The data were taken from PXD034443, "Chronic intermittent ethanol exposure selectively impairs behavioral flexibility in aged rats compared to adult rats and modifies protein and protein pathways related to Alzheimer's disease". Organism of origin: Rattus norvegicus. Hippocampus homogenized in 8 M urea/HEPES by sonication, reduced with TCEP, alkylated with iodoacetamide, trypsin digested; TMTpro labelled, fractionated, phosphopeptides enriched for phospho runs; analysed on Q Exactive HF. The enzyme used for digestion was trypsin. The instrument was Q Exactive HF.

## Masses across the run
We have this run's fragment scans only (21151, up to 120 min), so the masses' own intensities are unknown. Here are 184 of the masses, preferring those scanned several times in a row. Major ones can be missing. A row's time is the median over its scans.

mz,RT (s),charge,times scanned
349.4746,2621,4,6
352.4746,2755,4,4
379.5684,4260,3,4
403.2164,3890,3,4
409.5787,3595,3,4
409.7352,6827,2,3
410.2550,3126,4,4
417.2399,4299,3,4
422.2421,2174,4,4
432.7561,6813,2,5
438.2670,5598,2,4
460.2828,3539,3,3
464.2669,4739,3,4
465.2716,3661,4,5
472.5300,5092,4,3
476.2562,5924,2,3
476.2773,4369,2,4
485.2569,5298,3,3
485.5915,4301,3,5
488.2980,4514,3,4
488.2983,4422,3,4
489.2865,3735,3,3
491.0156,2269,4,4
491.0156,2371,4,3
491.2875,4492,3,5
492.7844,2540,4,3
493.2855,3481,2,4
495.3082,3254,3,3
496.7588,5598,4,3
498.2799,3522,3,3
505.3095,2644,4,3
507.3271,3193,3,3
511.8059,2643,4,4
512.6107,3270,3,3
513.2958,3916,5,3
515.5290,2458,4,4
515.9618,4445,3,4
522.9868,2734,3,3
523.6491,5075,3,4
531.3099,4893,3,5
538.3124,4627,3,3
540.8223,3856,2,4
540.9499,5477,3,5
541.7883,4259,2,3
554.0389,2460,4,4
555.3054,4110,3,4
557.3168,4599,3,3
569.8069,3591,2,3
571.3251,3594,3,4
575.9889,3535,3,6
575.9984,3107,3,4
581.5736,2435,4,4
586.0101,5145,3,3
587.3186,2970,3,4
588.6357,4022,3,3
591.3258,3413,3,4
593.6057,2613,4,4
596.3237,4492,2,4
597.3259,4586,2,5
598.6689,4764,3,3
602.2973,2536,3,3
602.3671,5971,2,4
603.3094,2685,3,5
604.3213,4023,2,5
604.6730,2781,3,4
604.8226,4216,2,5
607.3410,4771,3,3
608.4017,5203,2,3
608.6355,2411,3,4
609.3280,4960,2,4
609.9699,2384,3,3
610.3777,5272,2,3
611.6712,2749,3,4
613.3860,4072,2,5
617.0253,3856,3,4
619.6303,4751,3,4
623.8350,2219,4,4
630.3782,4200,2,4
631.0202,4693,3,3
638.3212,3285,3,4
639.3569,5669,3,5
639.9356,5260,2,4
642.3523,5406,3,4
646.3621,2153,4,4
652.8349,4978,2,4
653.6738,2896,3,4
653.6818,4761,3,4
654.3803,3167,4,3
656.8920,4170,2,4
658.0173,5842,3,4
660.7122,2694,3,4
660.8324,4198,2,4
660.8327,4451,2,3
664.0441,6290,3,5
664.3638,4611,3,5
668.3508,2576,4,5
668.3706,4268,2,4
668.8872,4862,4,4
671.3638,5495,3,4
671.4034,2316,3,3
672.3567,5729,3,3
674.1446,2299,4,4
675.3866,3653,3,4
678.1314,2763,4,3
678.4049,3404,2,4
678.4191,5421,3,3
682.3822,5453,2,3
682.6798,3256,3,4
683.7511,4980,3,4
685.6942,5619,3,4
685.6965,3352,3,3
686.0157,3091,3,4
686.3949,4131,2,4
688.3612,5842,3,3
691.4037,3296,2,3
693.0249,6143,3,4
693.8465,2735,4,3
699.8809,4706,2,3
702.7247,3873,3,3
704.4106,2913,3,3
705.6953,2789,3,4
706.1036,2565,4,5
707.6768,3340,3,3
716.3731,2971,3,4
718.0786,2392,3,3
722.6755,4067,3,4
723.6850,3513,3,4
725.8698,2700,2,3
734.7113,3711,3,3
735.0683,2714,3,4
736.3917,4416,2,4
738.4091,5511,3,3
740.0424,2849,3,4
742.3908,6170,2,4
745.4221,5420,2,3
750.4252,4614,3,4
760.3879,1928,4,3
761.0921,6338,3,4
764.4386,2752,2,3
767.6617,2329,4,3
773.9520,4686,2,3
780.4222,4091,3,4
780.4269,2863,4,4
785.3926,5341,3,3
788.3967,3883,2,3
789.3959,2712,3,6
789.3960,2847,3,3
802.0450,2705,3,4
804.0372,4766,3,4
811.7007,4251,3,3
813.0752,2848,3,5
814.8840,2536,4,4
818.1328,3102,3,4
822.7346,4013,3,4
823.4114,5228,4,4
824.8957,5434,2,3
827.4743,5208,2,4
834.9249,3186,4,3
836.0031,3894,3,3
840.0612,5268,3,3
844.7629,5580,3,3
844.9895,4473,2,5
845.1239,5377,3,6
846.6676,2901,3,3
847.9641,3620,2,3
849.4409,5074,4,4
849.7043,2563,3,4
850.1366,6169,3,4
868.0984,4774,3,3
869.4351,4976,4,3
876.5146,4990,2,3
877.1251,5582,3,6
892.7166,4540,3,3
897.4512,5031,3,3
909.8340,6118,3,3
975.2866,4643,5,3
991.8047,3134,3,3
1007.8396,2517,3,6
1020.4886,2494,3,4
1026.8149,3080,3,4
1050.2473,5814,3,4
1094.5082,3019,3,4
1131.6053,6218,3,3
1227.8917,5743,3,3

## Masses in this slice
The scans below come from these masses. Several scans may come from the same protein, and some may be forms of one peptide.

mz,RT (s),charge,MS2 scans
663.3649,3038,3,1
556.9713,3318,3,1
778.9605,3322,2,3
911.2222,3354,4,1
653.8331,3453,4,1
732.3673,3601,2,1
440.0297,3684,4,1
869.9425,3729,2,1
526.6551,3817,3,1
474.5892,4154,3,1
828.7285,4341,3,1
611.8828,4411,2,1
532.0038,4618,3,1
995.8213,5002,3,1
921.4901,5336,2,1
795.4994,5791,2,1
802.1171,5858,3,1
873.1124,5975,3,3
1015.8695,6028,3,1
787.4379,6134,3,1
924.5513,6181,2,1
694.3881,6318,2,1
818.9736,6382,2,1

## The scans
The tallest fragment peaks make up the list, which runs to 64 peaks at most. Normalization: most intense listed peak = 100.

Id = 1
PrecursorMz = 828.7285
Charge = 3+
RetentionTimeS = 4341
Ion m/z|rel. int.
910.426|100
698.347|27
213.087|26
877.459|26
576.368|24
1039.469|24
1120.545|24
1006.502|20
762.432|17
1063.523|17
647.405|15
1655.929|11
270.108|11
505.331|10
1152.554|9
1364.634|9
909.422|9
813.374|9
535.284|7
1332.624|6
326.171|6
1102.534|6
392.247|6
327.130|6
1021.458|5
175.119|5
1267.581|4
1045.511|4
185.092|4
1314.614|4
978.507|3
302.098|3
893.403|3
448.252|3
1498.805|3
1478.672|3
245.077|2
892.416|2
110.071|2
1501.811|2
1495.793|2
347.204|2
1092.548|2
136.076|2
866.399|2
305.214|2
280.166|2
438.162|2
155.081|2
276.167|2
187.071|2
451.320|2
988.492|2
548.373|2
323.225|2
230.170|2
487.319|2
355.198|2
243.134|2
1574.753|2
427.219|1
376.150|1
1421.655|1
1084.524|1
Sequences that fit:
1. (tmtpro)-SLAADDEGGPDLEPDYSTATR - 99%
Source protein: RCG36779 (rCG_36779, A6JSG8)
Labelled peaks:
* 910.426 = y8+
* 698.347 = y6+
* 213.087 = int. PD
* 877.459 = b6+
* 576.368 = b3+
* 1039.469 = y9+
* 1120.545 = b9+
* 1006.502 = b7+
* 762.432 = b5+
* 1063.523 = b8+
* 647.405 = b4+
* 270.108 = int. GPD
* 505.331 = b2+
* 1152.554 = y10+
* 1364.634 = y12+
* 813.374 = y7+
* 535.284 = y5+
* 1332.624 = b11+
* 326.171 = int. PDL
* 1102.534 = b9-H2O+
* 392.247 = b1+
* 327.130 = int. GGPD
* 1021.458 = y9-H2O+
* 175.119 = y1+
* 1267.581 = y11+
* 1045.511 = b8-H2O+
* 185.092 = int. PD-CO
* 1314.614 = b11-H2O+
* 978.507 = a7+
* 302.098 = int. ADD
* 893.403 = y8-NH3+
* 448.252 = y4+
* 1478.672 = y14+
* 245.077 = int. DE
* 892.416 = y8-H2O+
* 347.204 = y3+
* 1092.548 = a9+
* 136.076 = immonium Y
* 305.214 = intact tag
* 155.081 = int. GP
* 276.167 = y2+
* 187.071 = int. AD
* 988.492 = b7-H2O+
* 548.373 = a3+
* 487.319 = b2-H2O+
* 243.134 = int. LE
* 1574.753 = b13+
* 376.150 = int. PDY
* 1421.655 = y13+

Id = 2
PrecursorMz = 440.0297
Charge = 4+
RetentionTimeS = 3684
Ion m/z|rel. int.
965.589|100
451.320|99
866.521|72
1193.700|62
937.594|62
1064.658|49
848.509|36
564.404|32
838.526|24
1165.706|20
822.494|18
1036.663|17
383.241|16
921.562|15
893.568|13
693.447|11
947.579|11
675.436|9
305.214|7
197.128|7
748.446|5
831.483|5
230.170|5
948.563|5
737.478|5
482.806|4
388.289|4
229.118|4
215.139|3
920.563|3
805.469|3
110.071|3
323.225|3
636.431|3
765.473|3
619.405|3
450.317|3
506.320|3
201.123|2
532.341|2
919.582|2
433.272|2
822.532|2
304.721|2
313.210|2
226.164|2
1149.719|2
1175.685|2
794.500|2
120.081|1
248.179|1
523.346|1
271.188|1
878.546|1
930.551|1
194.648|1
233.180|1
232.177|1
Sequences that fit:
1. RRPILETVVEIK(tmtpro) - 99%
Source protein: Disks large homolog 2 (Dlg2, Q63622)
Labelled peaks:
* 965.589 = b8+
* 451.320 = y1+
* 866.521 = b7+
* 1193.700 = b10+
* 937.594 = a8+
* 1064.658 = b9+
* 848.509 = b7-H2O+
* 564.404 = y2+
* 838.526 = a7+
* 1165.706 = a10+
* 1036.663 = a9+
* 383.241 = b6++
* 693.447 = y3+
* 947.579 = b8-H2O+
* 675.436 = y3-H2O+
* 305.214 = intact tag
* 748.446 = b6-NH3+
* 948.563 = b8-NH3+
* 737.478 = a6+
* 229.118 = int. VE
* 636.431 = b5+
* 765.473 = b6+
* 619.405 = b5-NH3+
* 506.320 = b4-NH3+
* 201.123 = int. TV
* 313.210 = b2+
* 226.164 = y1++
* 1175.685 = b10-H2O+
* 523.346 = b4+

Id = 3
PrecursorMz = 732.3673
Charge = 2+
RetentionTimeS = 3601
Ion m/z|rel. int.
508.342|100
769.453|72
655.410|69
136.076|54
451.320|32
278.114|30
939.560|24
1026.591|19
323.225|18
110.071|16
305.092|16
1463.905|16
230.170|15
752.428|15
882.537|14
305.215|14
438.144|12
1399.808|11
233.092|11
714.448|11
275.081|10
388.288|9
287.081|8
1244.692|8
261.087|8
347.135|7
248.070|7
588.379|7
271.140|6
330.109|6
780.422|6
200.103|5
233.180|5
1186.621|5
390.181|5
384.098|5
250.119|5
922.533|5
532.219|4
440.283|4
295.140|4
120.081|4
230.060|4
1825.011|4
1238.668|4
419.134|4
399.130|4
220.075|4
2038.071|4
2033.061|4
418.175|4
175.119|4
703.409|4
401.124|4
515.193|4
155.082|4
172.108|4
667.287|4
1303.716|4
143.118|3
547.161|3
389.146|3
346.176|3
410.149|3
Sequences that fit:
1. YNC(cam)SGLNFGK(tmtpro) - 99%
Source protein: Thioredoxin-related transmembrane protein 2 (Tmx2, Q5XIK2)
Labelled peaks:
* 508.342 = y2+
* 769.453 = y4+
* 655.410 = y3+
* 136.076 = immonium Y
* 451.320 = y1+
* 278.114 = b2+
* 939.560 = y6+
* 1026.591 = y7+
* 305.092 = int. C(cam)SG
* 752.428 = y4-NH3+
* 882.537 = y5+
* 305.215 = intact tag
* 438.144 = b3+
* 275.081 = int. NC(cam)
* 287.081 = int. C(cam)SG-H2O
* 261.087 = b2-NH3+
* 248.070 = int. C(cam)S
* 1186.621 = y8+
* 250.119 = a2+
* 922.533 = y6-NH3+
* 120.081 = immonium F
* 230.060 = int. C(cam)S-H2O
* 419.134 = int. NC(cam)SG
* 220.075 = int. C(cam)S-CO
* 418.175 = int. C(cam)SGL
* 410.149 = a3+

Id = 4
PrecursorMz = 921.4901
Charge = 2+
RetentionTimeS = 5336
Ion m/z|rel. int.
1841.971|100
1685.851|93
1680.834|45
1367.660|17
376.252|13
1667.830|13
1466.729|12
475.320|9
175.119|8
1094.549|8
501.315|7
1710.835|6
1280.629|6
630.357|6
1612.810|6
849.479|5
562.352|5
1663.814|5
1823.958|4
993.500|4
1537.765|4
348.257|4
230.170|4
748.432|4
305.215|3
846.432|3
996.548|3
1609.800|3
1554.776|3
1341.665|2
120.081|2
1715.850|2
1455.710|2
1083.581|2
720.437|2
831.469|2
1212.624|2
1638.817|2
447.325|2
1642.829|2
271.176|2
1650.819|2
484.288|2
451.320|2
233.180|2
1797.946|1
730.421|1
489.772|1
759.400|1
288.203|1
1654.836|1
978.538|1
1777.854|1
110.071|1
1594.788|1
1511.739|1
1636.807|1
Sequences that fit:
1. (tmtpro)-AVSWTFSEENVIR - 99%
Source protein: Thioredoxin-related transmembrane protein 2 (Tmx2, Q5XIK2)
Labelled peaks:
* 1841.971 = precursor+
* 1367.660 = y11+
* 376.252 = b1+
* 1466.729 = y12+
* 475.320 = b2+
* 175.119 = y1+
* 1094.549 = y9+
* 501.315 = y4+
* 1280.629 = y10+
* 630.357 = y5+
* 849.479 = b5+
* 562.352 = b3+
* 993.500 = y8+
* 348.257 = a1+
* 748.432 = b4+
* 305.215 = intact tag
* 846.432 = y7+
* 996.548 = b6+
* 1554.776 = b11+
* 1341.665 = b9+
* 120.081 = immonium F
* 1455.710 = b10+
* 1083.581 = b7+
* 720.437 = a4+
* 831.469 = b5-H2O+
* 1212.624 = b8+
* 447.325 = a2+
* 271.176 = y2-NH3+
* 484.288 = y4-NH3+
* 730.421 = b4-H2O+
* 759.400 = y6+
* 288.203 = y2+
* 978.538 = b6-H2O+

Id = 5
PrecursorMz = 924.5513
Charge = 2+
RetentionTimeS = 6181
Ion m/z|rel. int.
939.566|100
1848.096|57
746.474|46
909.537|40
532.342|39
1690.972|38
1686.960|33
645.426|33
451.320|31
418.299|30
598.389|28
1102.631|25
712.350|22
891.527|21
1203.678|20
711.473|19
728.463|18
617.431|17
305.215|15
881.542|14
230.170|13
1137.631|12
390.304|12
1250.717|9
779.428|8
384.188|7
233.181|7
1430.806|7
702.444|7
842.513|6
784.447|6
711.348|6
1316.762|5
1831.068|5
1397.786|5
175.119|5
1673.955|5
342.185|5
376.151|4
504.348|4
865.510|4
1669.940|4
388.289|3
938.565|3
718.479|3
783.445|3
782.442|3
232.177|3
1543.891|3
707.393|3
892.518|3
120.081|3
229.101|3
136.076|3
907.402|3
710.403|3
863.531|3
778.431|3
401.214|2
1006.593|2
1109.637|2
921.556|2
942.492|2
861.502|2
Sequences that fit:
1. (tmtpro)-LNITYPMLFK(tmtpro) - 99%
Source protein: Ubiquitin recognition factor in ER-associated degradation protein 1 (Ufd1, Q9ES53)
Labelled peaks:
* 939.566 = y5+
* 1848.096 = precursor+
* 746.474 = b4+
* 909.537 = b5+
* 532.342 = b2+
* 645.426 = b3+
* 451.320 = y1+
* 418.299 = b1+
* 598.389 = y2+
* 1102.631 = y6+
* 891.527 = b5-H2O+
* 1203.678 = y7+
* 711.473 = y3+
* 728.463 = b4-H2O+
* 617.431 = a3+
* 305.215 = intact tag
* 881.542 = a5+
* 1137.631 = b7+
* 390.304 = a1+
* 1250.717 = b8+
* 1430.806 = y9+
* 842.513 = y4+
* 1316.762 = y8+
* 1397.786 = b9+
* 342.185 = int. PML
* 504.348 = a2+
* 718.479 = a4+
* 707.393 = y9-NH3++
* 892.518 = b5-NH3+
* 120.081 = immonium F
* 229.101 = int. PM
* 136.076 = immonium Y
* 1006.593 = b6+
* 1109.637 = a7+

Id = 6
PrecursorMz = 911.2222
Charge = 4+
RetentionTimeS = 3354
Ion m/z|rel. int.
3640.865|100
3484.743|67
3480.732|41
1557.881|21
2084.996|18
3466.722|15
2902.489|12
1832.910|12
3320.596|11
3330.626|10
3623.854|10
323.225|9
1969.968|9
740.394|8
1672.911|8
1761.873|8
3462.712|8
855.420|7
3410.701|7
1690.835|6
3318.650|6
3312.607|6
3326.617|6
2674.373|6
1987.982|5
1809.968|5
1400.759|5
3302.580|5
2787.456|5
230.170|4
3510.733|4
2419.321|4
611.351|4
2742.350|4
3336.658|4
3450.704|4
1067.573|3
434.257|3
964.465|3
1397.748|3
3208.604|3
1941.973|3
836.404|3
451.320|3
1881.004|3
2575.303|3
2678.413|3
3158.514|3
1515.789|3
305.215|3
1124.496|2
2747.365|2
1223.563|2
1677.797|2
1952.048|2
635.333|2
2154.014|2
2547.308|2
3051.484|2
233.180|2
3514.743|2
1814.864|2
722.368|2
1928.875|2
Sequences that fit: unassigned

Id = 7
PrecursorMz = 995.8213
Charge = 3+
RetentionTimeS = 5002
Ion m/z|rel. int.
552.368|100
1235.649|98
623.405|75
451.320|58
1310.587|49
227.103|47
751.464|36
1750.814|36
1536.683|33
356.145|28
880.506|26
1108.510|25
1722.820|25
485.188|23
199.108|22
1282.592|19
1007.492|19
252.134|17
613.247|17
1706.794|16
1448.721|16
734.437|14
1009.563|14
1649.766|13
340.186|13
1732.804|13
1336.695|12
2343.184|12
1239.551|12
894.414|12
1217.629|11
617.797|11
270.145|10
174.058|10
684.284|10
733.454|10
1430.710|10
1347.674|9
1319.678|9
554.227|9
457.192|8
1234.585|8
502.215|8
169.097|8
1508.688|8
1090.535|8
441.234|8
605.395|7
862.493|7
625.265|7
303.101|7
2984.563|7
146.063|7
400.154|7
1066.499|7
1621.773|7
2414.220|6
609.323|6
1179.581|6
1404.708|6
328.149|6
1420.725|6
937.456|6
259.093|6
Sequences that fit:
1. (ac)-MEPATAPRPDMAPELTPEEEQATK(tmtpro) - 99%
Source protein: Tyrosine-protein phosphatase non-receptor type 9 (Ptpn9, Q641Z2)
Labelled peaks:
* 552.368 = y2+
* 1235.649 = y8+
* 623.405 = y3+
* 451.320 = y1+
* 1310.587 = b12+
* 227.103 = int. EP
* 751.464 = y4+
* 1750.814 = b16+
* 1536.683 = b14+
* 356.145 = int. PEE
* 880.506 = y5+
* 1108.510 = b10+
* 1722.820 = a16+
* 485.188 = int. PEEE
* 199.108 = int. TP
* 1282.592 = a12+
* 252.134 = int. PAT-H2O
* 613.247 = int. PEEEQ
* 734.437 = y4-NH3+
* 1649.766 = b15+
* 340.186 = int. PEL
* 1732.804 = b16-H2O+
* 1336.695 = y9+
* 2343.184 = y18+
* 1239.551 = b11+
* 1217.629 = y8-H2O+
* 270.145 = int. PAT
* 174.058 = b1+
* 684.284 = int. PEEEQA
* 733.454 = y4-H2O+
* 554.227 = b5-H2O+
* 457.192 = int. TPEE
* 169.097 = int. PA
* 1508.688 = a14+
* 441.234 = int. PELT
* 605.395 = y3-H2O+
* 862.493 = y5-H2O+
* 625.265 = b6-H2O+
* 303.101 = b2+
* 146.063 = a1+
* 400.154 = b3+
* 1621.773 = a15+
* 2414.220 = y19+
* 609.323 = y8-H2O++
* 328.149 = int. TPE
* 259.093 = int. EE

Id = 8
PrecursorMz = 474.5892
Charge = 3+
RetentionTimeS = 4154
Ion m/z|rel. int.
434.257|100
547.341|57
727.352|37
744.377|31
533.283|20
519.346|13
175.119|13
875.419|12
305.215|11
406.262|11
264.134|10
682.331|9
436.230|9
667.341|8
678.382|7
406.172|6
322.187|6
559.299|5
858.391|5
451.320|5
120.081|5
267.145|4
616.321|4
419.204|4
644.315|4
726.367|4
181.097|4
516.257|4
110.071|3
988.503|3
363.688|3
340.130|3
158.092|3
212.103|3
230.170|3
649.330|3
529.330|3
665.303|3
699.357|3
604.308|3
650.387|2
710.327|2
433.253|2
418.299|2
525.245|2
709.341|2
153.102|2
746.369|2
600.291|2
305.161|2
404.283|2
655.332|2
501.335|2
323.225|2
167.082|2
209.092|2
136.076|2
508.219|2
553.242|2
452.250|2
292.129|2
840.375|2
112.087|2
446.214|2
Sequences that fit:
1. (tmtpro)-ELMQT(-h2o)PNFR - 90%
Source protein: Glycerol-3-phosphate dehydrogenase [NAD(+)], cytoplasmic (Gpd1, O35077)
Labelled peaks:
* 434.257 = b1+
* 547.341 = b2+
* 727.352 = y6-NH3+
* 744.377 = y6+
* 533.283 = y4+
* 519.346 = a2+
* 175.119 = y1+
* 875.419 = y7+
* 305.215 = intact tag
* 406.262 = a1+
* 436.230 = y3+
* 678.382 = b3+
* 322.187 = y2+
* 858.391 = y7-NH3+
* 120.081 = immonium F
* 267.145 = y4++
* 616.321 = y5+
* 419.204 = y3-NH3+
* 726.367 = y6-H2O+
* 181.097 = int. T(-h2o)P
* 516.257 = y4-NH3+
* 988.503 = y8+
* 363.688 = y6-H2O++
* 158.092 = y1-NH3+
* 212.103 = int. QT(-h2o)
* 529.330 = b2-H2O+
* 650.387 = a3+
* 153.102 = int. T(-h2o)P-CO
* 305.161 = y2-NH3+
* 112.087 = immonium R-NH3

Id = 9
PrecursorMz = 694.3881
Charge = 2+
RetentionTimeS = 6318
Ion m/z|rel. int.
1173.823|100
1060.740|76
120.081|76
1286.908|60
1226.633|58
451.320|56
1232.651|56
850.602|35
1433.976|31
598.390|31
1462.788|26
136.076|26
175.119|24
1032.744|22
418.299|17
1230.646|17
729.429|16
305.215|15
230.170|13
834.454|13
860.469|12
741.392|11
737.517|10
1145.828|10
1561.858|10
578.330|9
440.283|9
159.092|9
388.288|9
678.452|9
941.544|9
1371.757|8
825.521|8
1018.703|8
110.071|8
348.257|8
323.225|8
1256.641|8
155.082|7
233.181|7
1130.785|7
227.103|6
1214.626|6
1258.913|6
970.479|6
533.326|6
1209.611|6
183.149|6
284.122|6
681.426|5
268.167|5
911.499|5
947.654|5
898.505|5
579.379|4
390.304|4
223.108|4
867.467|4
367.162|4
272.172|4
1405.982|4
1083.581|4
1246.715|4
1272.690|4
Sequences that fit:
1. (tmtpro)-LLFFWSDR - 90%
Source protein: Egl nine homolog 1 (Egln1, P59722)
Labelled peaks:
* 120.081 = immonium F
* 175.119 = y1+
* 418.299 = b1+
* 305.215 = intact tag
* 159.092 = immonium W
* 678.452 = b3+
* 825.521 = b4+
* 970.479 = y7+
* 390.304 = a1+

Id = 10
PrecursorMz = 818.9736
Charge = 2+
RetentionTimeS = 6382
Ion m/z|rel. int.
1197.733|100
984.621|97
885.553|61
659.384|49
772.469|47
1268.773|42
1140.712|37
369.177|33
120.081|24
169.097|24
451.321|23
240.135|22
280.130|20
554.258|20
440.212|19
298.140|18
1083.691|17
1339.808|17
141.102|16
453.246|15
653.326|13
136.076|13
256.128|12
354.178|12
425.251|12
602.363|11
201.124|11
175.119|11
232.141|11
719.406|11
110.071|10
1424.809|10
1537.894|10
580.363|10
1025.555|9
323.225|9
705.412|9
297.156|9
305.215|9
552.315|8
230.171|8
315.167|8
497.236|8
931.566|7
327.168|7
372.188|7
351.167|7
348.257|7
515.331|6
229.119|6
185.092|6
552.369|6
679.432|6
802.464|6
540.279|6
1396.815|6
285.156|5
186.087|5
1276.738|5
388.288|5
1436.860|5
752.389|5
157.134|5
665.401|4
Sequences that fit:
1. (ac)-ASPAAGGVVIIGSGLIGR - 99%
Source protein: Lambda-crystallin homolog (Cryl1, Q811X6)
Labelled peaks:
* 1197.733 = y13+
* 984.621 = y10+
* 885.553 = y9+
* 659.384 = y7+
* 772.469 = y8+
* 1268.773 = y14+
* 1140.712 = y12+
* 369.177 = b4+
* 169.097 = int. PA
* 240.135 = int. PAA
* 280.130 = b3-H2O+
* 554.258 = b7+
* 440.212 = b5+
* 298.140 = b3+
* 1083.691 = y11+
* 1339.808 = y15+
* 141.102 = int. PA-CO
* 453.246 = int. PAAGGV
* 653.326 = b8+
* 256.128 = int. SPA
* 354.178 = int. PAAGG
* 602.363 = y6+
* 175.119 = y1+
* 232.141 = y2+
* 297.156 = int. PAAG
* 315.167 = int. IGSG
* 497.236 = b6+
* 327.168 = int. SPAA
* 351.167 = b4-H2O+
* 515.331 = y5+
* 185.092 = int. SP
* 285.156 = int. AGGV
* 186.087 = int. AGG
* 1436.860 = y16+
* 752.389 = b9+

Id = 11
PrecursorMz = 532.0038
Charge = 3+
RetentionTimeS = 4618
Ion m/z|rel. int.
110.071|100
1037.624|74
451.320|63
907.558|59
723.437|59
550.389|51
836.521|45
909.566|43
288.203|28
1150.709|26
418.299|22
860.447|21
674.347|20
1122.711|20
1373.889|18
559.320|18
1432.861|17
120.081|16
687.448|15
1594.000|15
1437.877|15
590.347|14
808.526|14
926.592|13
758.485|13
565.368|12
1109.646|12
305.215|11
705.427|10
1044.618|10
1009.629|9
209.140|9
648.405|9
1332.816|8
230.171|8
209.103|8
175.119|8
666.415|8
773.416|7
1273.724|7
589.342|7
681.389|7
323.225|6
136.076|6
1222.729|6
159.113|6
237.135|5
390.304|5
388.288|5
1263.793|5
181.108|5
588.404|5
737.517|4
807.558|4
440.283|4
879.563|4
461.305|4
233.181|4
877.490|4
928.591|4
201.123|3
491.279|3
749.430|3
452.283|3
Sequences that fit:
1. (tmtpro)-LFTGLAHVK(tmtpro) - 99%
Source protein: Lambda-crystallin homolog (Cryl1, Q811X6)
Labelled peaks:
* 110.071 = immonium H
* 451.320 = y1+
* 907.558 = b6+
* 723.437 = b4+
* 550.389 = y2+
* 836.521 = b5+
* 418.299 = b1+
* 120.081 = immonium F
* 687.448 = y3+
* 1594.000 = precursor+
* 808.526 = a5+
* 758.485 = y4+
* 565.368 = b2+
* 305.215 = intact tag
* 705.427 = b4-H2O+
* 1044.618 = b7+
* 209.140 = int. HV-CO
* 648.405 = b3-H2O+
* 209.103 = int. AH
* 666.415 = b3+
* 237.135 = int. HV
* 390.304 = a1+
* 181.108 = int. AH-CO
* 879.563 = a6+
* 928.591 = y6+

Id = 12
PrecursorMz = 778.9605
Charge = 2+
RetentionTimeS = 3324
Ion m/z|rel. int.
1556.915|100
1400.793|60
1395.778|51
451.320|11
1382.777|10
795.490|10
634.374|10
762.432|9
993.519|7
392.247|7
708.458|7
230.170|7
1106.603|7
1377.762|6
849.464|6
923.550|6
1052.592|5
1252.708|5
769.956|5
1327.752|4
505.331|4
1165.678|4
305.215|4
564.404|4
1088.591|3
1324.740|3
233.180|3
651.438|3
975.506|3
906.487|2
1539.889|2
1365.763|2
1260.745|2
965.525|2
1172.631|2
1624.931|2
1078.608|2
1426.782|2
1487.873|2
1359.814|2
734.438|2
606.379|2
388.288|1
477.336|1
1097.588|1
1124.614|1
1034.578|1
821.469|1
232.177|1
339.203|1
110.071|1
Sequences that fit:
1. (tmtpro)-SLEQSGSLK(tmtpro) - 99%
Source protein: Lambda-crystallin homolog (Cryl1, Q811X6)
Labelled peaks:
* 1556.915 = precursor+
* 451.320 = y1+
* 795.490 = y5+
* 634.374 = b3+
* 762.432 = b4+
* 993.519 = b7+
* 392.247 = b1+
* 708.458 = y4+
* 1106.603 = b8+
* 849.464 = b5+
* 923.550 = y6+
* 1052.592 = y7+
* 769.956 = precursor-H2O++
* 505.331 = b2+
* 1165.678 = y8+
* 305.215 = intact tag
* 564.404 = y2+
* 1088.591 = b8-H2O+
* 651.438 = y3+
* 975.506 = b7-H2O+
* 906.487 = b6+
* 965.525 = a7+
* 1078.608 = a8+
* 734.438 = a4+
* 606.379 = a3+
* 477.336 = a2+
* 1034.578 = y7-H2O+
* 821.469 = a5+

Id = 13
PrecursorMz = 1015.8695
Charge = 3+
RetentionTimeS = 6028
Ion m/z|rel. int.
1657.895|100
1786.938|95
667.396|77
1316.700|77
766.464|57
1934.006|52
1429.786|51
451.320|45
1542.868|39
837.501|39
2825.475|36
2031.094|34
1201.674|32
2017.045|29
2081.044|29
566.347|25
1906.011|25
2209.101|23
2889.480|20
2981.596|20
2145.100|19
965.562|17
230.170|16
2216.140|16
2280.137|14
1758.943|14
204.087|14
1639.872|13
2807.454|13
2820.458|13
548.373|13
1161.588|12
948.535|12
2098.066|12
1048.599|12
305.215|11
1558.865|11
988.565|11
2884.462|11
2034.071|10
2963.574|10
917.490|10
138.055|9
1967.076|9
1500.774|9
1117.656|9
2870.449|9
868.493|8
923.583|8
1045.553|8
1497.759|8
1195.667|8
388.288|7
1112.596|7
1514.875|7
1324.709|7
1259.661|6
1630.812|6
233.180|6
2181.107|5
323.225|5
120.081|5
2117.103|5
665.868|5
Sequences that fit:
1. (tmtpro)-GK(tmtpro)EYDDLLDEFM(ox)QAVTDK(tmtpro) - 99%
Source protein: Malic enzyme (Me3, A0A0G2K4C6)
Labelled peaks:
* 1657.895 = b9+
* 1786.938 = b10+
* 667.396 = y3+
* 1316.700 = b6+
* 766.464 = y4+
* 1934.006 = b11+
* 1429.786 = b7+
* 451.320 = y1+
* 1542.868 = b8+
* 837.501 = y5+
* 1201.674 = b5+
* 2017.045 = b12-CH4SO+
* 2081.044 = b12+
* 566.347 = y2+
* 1906.011 = a11+
* 2209.101 = b13+
* 2145.100 = b13-CH4SO+
* 965.562 = y6+
* 2216.140 = b14-CH4SO+
* 2280.137 = b14+
* 1758.943 = a10+
* 1639.872 = b9-H2O+
* 948.535 = y6-NH3+
* 1048.599 = y7-CH4SO+
* 305.215 = intact tag
* 923.583 = b3+
* 1195.667 = y8-CH4SO+
* 1112.596 = y7+
* 1514.875 = a8+
* 1324.709 = y9-CH4SO+
* 1259.661 = y8+
* 2181.107 = a13+
* 120.081 = immonium F

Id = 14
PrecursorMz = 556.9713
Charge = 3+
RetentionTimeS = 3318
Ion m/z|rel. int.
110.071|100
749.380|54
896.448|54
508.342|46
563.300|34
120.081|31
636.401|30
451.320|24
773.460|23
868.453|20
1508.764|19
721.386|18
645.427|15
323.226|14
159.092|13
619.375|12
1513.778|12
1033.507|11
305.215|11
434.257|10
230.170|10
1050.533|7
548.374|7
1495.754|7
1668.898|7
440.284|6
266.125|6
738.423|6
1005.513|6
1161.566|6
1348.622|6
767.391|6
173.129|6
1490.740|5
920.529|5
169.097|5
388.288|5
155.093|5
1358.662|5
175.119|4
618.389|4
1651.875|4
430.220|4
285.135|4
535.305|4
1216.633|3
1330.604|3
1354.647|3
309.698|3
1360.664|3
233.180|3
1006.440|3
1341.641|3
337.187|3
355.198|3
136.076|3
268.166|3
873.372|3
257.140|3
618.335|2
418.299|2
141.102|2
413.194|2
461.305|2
Sequences that fit:
1. (tmtpro)-EEWFHQGK(tmtpro) - 99%
Source protein: RCG36779 (rCG_36779, A6JSG8)
Labelled peaks:
* 110.071 = immonium H
* 749.380 = b3+
* 896.448 = b4+
* 508.342 = y2+
* 563.300 = b2+
* 120.081 = immonium F
* 636.401 = y3+
* 451.320 = y1+
* 773.460 = y4+
* 868.453 = a4+
* 721.386 = a3+
* 159.092 = immonium W
* 619.375 = y3-NH3+
* 1033.507 = b5+
* 305.215 = intact tag
* 434.257 = b1+
* 1668.898 = precursor+
* 266.125 = int. HQ
* 1005.513 = a5+
* 1161.566 = b6+
* 920.529 = y5+
* 618.389 = y3-H2O+
* 285.135 = int. FH
* 535.305 = a2+
* 257.140 = int. FH-CO
* 413.194 = int. FHQ

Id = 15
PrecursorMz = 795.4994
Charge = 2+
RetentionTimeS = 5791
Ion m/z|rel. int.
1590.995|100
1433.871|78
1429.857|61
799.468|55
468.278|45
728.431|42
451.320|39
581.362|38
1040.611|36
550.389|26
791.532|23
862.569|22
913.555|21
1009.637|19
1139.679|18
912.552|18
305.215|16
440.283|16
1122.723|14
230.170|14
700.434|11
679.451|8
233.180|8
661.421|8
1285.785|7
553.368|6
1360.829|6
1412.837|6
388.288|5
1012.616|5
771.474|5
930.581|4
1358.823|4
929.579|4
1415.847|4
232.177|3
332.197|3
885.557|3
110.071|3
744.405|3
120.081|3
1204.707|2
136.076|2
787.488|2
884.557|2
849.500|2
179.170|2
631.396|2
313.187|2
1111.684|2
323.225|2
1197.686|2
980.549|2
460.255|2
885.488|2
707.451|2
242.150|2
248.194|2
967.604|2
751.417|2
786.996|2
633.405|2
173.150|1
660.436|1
Sequences that fit:
1. (tmtpro)-YLFALQVK(tmtpro) - 99%
Source protein: FERM, ARHGEF and pleckstrin domain-containing protein 1 (Farp1, F1LYQ8)
Labelled peaks:
* 799.468 = b4+
* 468.278 = b1+
* 728.431 = b3+
* 451.320 = y1+
* 581.362 = b2+
* 1040.611 = b6+
* 550.389 = y2+
* 791.532 = y4+
* 862.569 = y5+
* 1009.637 = y6+
* 1139.679 = b7+
* 912.552 = b5+
* 305.215 = intact tag
* 440.283 = a1+
* 1122.723 = y7+
* 700.434 = a3+
* 661.421 = y3-NH3+
* 553.368 = a2+
* 1012.616 = a6+
* 771.474 = a4+
* 332.197 = int. LFA
* 120.081 = immonium F
* 136.076 = immonium Y
* 884.557 = a5+
* 313.187 = int. ALQ
* 1111.684 = a7+
* 460.255 = int. FALQ
* 242.150 = int. LQ
* 660.436 = y3-H2O+

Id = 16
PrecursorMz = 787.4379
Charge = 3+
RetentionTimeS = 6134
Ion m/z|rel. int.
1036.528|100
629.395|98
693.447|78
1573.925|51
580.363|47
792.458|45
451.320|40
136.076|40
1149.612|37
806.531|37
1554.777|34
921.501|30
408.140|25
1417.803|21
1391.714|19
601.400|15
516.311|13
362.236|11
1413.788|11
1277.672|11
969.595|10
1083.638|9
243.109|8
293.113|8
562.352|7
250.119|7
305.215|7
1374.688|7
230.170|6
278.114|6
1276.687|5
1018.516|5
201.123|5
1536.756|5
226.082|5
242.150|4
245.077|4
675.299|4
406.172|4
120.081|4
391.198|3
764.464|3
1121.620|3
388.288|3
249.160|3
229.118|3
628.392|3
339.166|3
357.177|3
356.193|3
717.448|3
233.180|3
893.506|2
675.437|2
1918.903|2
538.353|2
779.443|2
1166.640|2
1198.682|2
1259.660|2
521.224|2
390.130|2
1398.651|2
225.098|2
Sequences that fit:
1. (tmtpro)-GPGIYEDLQNYILEK(tmtpro) - 99%
Source protein: Thioredoxin-related transmembrane protein 4 (Tmx4, G3V912)
Labelled peaks:
* 1036.528 = b7+
* 629.395 = b4+
* 693.447 = y3+
* 580.363 = y2+
* 792.458 = b5+
* 451.320 = y1+
* 136.076 = immonium Y
* 1149.612 = b8+
* 806.531 = y4+
* 1554.777 = b11+
* 921.501 = b6+
* 408.140 = int. YED
* 1391.714 = b10+
* 601.400 = a4+
* 516.311 = b3+
* 362.236 = b1+
* 1277.672 = b9+
* 969.595 = y5+
* 1083.638 = y6+
* 243.109 = int. QN
* 293.113 = int. YE
* 562.352 = y2-H2O+
* 250.119 = int. NY-CO
* 305.215 = intact tag
* 1374.688 = b10-NH3+
* 278.114 = int. NY
* 1018.516 = b7-H2O+
* 201.123 = int. DL-CO
* 1536.756 = b11-H2O+
* 242.150 = int. LQ
* 245.077 = int. ED
* 675.299 = int. PGIYED
* 406.172 = int. QNY
* 391.198 = int. NYI
* 764.464 = a5+
* 1121.620 = a8+
* 229.118 = int. DL
* 357.177 = int. DLQ
* 356.193 = int. LQN
* 893.506 = a6+
* 675.437 = y3-H2O+
* 1259.660 = b9-H2O+
* 521.224 = int. IYED
* 390.130 = int. YED-H2O

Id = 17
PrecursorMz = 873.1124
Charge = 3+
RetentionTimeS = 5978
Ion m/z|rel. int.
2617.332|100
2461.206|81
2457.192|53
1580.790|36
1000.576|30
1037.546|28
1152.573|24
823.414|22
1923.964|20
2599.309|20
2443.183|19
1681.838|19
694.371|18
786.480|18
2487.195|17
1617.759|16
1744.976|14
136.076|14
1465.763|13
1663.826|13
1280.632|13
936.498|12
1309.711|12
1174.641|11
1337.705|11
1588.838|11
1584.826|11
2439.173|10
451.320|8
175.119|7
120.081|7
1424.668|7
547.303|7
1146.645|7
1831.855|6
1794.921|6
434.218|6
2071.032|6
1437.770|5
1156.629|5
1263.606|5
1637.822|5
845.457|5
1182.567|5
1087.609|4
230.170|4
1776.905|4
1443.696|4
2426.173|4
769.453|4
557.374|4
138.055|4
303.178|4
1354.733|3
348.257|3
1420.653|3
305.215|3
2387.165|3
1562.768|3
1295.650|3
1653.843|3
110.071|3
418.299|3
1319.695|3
Sequences that fit:
1. (tmtpro)-LRPDVN(deam)SSYQDTLEFLMAGR - 98%
Source protein: FERM, ARHGEF and pleckstrin domain-containing protein 1 (Farp1, F1LYQ8)
Labelled peaks:
* 2617.332 = precursor+
* 1580.790 = b11+
* 1000.576 = b6+
* 1037.546 = y9+
* 1152.573 = y10+
* 823.414 = y7+
* 1923.964 = b14+
* 1681.838 = b12+
* 694.371 = y6+
* 786.480 = b4+
* 1617.759 = y14+
* 136.076 = immonium Y
* 1465.763 = b10+
* 1663.826 = b12-H2O+
* 1280.632 = y11+
* 936.498 = y8+
* 1309.711 = a9+
* 1174.641 = b8+
* 1337.705 = b9+
* 175.119 = y1+
* 120.081 = immonium F
* 547.303 = y5+
* 1146.645 = a8+
* 1831.855 = y16+
* 1794.921 = b13+
* 434.218 = y4+
* 2071.032 = b15+
* 1437.770 = a10+
* 1156.629 = b8-H2O+
* 1263.606 = y11-NH3+
* 1087.609 = b7+
* 1776.905 = b13-H2O+
* 1443.696 = y12+
* 2426.173 = b19-NH3+
* 769.453 = b4-NH3+
* 557.374 = b2-NH3+
* 303.178 = y3+
* 305.215 = intact tag
* 1562.768 = b11-H2O+
* 1653.843 = a12+
* 418.299 = b1+
* 1319.695 = b9-H2O+

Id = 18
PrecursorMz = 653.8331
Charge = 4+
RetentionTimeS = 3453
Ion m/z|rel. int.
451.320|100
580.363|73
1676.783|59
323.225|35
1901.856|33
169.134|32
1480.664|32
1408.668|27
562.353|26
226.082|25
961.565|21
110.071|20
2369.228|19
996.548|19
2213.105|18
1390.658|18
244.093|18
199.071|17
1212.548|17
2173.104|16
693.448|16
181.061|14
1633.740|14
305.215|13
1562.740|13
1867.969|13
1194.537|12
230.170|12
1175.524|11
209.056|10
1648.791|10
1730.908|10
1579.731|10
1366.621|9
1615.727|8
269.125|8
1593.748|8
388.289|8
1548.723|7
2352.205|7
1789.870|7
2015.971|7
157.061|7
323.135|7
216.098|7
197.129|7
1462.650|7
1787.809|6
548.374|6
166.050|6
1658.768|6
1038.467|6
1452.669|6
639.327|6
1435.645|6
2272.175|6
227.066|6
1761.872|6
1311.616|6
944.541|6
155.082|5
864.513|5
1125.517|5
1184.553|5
Sequences that fit:
1. (tmtpro)-ENPVGTFHC(cam)SMSPGNLEK(tmtpro) - 90%
Source protein: Tyrosine-protein phosphatase non-receptor type 9 (Ptpn9, Q641Z2)
Labelled peaks:
* 451.320 = y1+
* 580.363 = y2+
* 1901.856 = b15-H2O+
* 562.353 = y2-H2O+
* 961.565 = y6+
* 110.071 = immonium H
* 693.448 = y3+
* 1633.740 = b12-H2O+
* 305.215 = intact tag
* 269.125 = int. PGN
* 1787.809 = b14-H2O+
* 639.327 = int. PVGTFH
* 944.541 = y6-NH3+
* 864.513 = y5+

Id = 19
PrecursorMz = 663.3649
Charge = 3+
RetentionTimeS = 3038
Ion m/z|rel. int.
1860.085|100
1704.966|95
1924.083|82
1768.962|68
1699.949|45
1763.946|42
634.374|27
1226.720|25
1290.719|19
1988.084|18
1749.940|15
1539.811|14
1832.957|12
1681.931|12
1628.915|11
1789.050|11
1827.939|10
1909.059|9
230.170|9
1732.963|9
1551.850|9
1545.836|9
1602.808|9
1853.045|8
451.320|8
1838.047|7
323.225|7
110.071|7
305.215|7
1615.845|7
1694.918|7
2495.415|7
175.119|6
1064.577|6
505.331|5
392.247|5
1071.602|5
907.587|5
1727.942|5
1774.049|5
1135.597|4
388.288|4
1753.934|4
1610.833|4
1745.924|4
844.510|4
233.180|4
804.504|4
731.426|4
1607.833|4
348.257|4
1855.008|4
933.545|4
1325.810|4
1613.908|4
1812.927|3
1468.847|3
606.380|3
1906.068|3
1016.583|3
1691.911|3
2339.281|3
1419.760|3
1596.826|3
Sequences that fit:
1. (tmtpro)-SLEPLM(ox)EM(ox)NK(tmtpro)R - 90%
Source protein: Disks large homolog 2 (Dlg2, Q63622)
Labelled peaks:
* 634.374 = b3+
* 1290.719 = y8-CH4SO+
* 1988.084 = precursor+
* 305.215 = intact tag
* 175.119 = y1+
* 505.331 = b2+
* 392.247 = b1+
* 844.510 = b5+
* 804.504 = y4-CH4SO+
* 731.426 = b4+
* 933.545 = y5-CH4SO+
* 606.380 = a3+
* 1419.760 = y9-CH4SO+

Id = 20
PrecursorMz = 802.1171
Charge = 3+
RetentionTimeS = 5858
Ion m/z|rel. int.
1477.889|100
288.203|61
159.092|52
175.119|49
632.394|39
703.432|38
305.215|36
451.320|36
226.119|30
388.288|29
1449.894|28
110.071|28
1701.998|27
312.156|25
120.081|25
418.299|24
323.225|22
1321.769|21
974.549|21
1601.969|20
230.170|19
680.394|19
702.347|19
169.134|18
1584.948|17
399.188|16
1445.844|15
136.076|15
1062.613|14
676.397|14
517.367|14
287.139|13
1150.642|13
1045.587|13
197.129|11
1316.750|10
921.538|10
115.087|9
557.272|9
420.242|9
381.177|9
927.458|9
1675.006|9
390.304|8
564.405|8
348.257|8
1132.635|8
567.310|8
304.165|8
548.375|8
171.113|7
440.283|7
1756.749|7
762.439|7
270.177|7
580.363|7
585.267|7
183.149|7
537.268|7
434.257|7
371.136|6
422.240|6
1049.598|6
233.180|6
Sequences that fit:
1. (tmtpro)-LVDAVGDAK(tmtpro)PQPVDSWV - 99%
Source protein: RCG36779 (rCG_36779, A6JSG8)
Labelled peaks:
* 1477.889 = b9+
* 159.092 = immonium W
* 632.394 = b3+
* 703.432 = b4+
* 305.215 = intact tag
* 1449.894 = a9+
* 312.156 = int. PVD
* 418.299 = b1+
* 974.549 = b7+
* 702.347 = y6+
* 399.188 = int. PVDS
* 676.397 = int. GDAK(tmtpro)
* 517.367 = b2+
* 1045.587 = b8+
* 927.458 = y8+
* 390.304 = a1+
* 304.165 = y2+
* 585.267 = int. PVDSW
* 537.268 = int. PQPVD
* 422.240 = int. PQPV

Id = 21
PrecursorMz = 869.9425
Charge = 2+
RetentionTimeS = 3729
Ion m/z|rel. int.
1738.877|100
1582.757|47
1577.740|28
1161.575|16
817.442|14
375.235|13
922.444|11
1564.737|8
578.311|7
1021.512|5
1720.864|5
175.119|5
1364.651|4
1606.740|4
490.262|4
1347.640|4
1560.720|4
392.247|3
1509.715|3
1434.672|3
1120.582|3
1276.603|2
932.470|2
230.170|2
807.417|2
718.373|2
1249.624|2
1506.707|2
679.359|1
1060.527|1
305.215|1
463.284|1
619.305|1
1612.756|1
Sequences that fit:
1. (tmtpro)-SADTQDVVEDSLR - 99%
Source protein: Thioredoxin-related transmembrane protein 4 (Tmx4, G3V912)
Labelled peaks:
* 1738.877 = precursor+
* 1161.575 = y10+
* 817.442 = y7+
* 375.235 = y3+
* 922.444 = b6+
* 578.311 = b3+
* 1021.512 = b7+
* 175.119 = y1+
* 1364.651 = b10+
* 490.262 = y4+
* 1347.640 = y12+
* 392.247 = b1+
* 1120.582 = b8+
* 1276.603 = y11+
* 932.470 = y8+
* 807.417 = b5+
* 718.373 = y6+
* 1249.624 = b9+
* 679.359 = b4+
* 1060.527 = y9+
* 305.215 = intact tag
* 463.284 = b2+
* 619.305 = y5+

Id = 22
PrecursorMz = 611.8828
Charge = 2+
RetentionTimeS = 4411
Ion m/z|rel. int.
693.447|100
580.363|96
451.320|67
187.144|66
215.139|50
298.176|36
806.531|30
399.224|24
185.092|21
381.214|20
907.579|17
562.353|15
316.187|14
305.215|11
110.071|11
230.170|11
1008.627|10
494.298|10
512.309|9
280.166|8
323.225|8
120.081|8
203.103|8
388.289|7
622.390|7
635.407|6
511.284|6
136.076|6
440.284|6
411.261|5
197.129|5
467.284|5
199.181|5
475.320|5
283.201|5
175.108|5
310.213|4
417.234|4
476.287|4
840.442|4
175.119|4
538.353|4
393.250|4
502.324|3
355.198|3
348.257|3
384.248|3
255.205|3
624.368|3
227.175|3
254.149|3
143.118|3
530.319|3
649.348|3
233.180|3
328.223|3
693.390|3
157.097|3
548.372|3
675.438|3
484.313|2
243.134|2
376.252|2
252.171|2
Sequences that fit:
1. TLTTLLEK(tmtpro) - 99%
Source protein: Exocyst complex component 8 (Exoc8, O54924)
Labelled peaks:
* 693.447 = y3+
* 580.363 = y2+
* 451.320 = y1+
* 187.144 = a2+
* 215.139 = b2+
* 298.176 = b3-H2O+
* 806.531 = y4+
* 399.224 = b4-H2O+
* 185.092 = int. TT-H2O
* 907.579 = y5+
* 562.353 = y2-H2O+
* 316.187 = b3+
* 305.215 = intact tag
* 1008.627 = y6+
* 512.309 = b5-H2O+
* 203.103 = int. TT
* 197.129 = b2-H2O+
* 199.181 = int. LL-CO
* 175.108 = int. TT-CO
* 310.213 = int. TLL-H2O
* 417.234 = b4+
* 502.324 = a5+
* 227.175 = int. LL
* 530.319 = b5+
* 328.223 = int. TLL
* 675.438 = y3-H2O+
* 243.134 = int. LE

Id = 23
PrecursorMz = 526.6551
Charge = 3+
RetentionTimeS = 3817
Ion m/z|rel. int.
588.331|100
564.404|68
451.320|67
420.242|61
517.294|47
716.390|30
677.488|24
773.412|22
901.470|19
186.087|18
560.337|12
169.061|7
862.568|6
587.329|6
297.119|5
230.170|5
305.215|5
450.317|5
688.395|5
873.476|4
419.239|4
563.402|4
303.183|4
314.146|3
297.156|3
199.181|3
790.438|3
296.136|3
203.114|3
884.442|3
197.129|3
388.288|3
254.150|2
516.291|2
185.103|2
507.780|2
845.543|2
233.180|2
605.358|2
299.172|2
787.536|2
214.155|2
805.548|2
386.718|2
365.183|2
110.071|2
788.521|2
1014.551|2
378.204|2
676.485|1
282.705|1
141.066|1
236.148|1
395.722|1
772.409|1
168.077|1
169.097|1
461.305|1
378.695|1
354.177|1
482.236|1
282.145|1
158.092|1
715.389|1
Sequences that fit:
1. (tmtpro)-DPAQGQLLK(tmtpro) - 99%
Source protein: Glycerol-3-phosphate dehydrogenase [NAD(+)], cytoplasmic (Gpd1, O35077)
Labelled peaks:
* 588.331 = b3+
* 564.404 = y2+
* 451.320 = y1+
* 420.242 = b1+
* 517.294 = b2+
* 716.390 = b4+
* 677.488 = y3+
* 773.412 = b5+
* 901.470 = b6+
* 186.087 = int. QG
* 560.337 = a3+
* 862.568 = y5+
* 305.215 = intact tag
* 688.395 = a4+
* 873.476 = a6+
* 314.146 = int. QGQ
* 297.156 = int. PAQ
* 884.442 = b6-NH3+
* 845.543 = y5-NH3+
* 299.172 = int. GQL
* 787.536 = y4-H2O+
* 805.548 = y4+
* 788.521 = y4-NH3+
* 1014.551 = b7+
* 282.705 = y2++
* 169.097 = int. PA
* 354.177 = int. PAQG
* 482.236 = int. PAQGQ
* 158.092 = int. QG-CO

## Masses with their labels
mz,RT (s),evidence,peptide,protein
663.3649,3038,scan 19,(tmtpro)-SLEPLM(ox)EM(ox)NK(tmtpro)R,Dlg2
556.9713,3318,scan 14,(tmtpro)-EEWFHQGK(tmtpro),RCG36779 (A6JSG8)
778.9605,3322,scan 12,(tmtpro)-SLEQSGSLK(tmtpro),Cryl1
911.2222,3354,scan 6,no label,-
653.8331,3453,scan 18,(tmtpro)-ENPVGTFHC(cam)SMSPGNLEK(tmtpro),Ptpn9
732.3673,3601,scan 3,YNC(cam)SGLNFGK(tmtpro),Tmx2
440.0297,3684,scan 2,RRPILETVVEIK(tmtpro),Dlg2
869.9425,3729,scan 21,(tmtpro)-SADTQDVVEDSLR,Tmx4
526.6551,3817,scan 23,(tmtpro)-DPAQGQLLK(tmtpro),Gpd1
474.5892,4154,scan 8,(tmtpro)-ELMQT(-h2o)PNFR,Gpd1
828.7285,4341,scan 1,(tmtpro)-SLAADDEGGPDLEPDYSTATR,RCG36779 (A6JSG8)
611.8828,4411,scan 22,TLTTLLEK(tmtpro),Exoc8
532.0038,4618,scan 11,(tmtpro)-LFTGLAHVK(tmtpro),Cryl1
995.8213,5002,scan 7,(ac)-MEPATAPRPDMAPELTPEEEQATK(tmtpro),Ptpn9
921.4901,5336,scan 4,(tmtpro)-AVSWTFSEENVIR,Tmx2
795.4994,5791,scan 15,(tmtpro)-YLFALQVK(tmtpro),Farp1
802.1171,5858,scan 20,(tmtpro)-LVDAVGDAK(tmtpro)PQPVDSWV,RCG36779 (A6JSG8)
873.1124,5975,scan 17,(tmtpro)-LRPDVN(deam)SSYQDTLEFLMAGR,Farp1
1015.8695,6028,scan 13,(tmtpro)-GK(tmtpro)EYDDLLDEFM(ox)QAVTDK(tmtpro),Me3
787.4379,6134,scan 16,(tmtpro)-GPGIYEDLQNYILEK(tmtpro),Tmx4
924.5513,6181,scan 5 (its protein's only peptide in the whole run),(tmtpro)-LNITYPMLFK(tmtpro),Ufd1 (rests on one peptide)
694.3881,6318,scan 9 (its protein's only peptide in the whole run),(tmtpro)-LLFFWSDR,Egln1 (rests on one peptide)
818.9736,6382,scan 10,(ac)-ASPAAGGVVIIGSGLIGR,Cryl1

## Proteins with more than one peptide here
- Scans 1, 14 and 20: 3 peptides of RCG36779 (rCG_36779, A6JSG8). These scans cover residues 268-288, 625-632 and 946-962 of its 962 residues.
- Scans 2 and 19: 2 peptides of Disks large homolog 2 (Dlg2, Q63622). These scans cover residues 184-195 and 782-792 of its 852 residues.
- Scans 3 and 4: 2 peptides of Thioredoxin-related transmembrane protein 2 (Tmx2, Q5XIK2). These scans cover residues 184-193 and 241-253 of its 295 residues.
- Scans 7 and 18: 2 peptides of Tyrosine-protein phosphatase non-receptor type 9 (Ptpn9, Q641Z2). These scans cover residues 1-24 and 313-330 of its 593 residues.
- Scans 8 and 23: 2 peptides of Glycerol-3-phosphate dehydrogenase [NAD(+)], cytoplasmic (Gpd1, O35077). These scans cover residues 170-187 of its 349 residues.
- Scans 10, 11 and 12: 3 peptides of Lambda-crystallin homolog (Cryl1, Q811X6). These scans cover residues 2-19, 55-63 and 131-139 of its 319 residues.
- Scans 15 and 17: 2 peptides of FERM, ARHGEF and pleckstrin domain-containing protein 1 (Farp1, F1LYQ8). These scans cover residues 134-141 and 280-299 of its 1049 residues.
- Scans 16 and 21: 2 peptides of Thioredoxin-related transmembrane protein 4 (Tmx4, G3V912). These scans cover residues 122-136 and 314-326 of its 336 residues.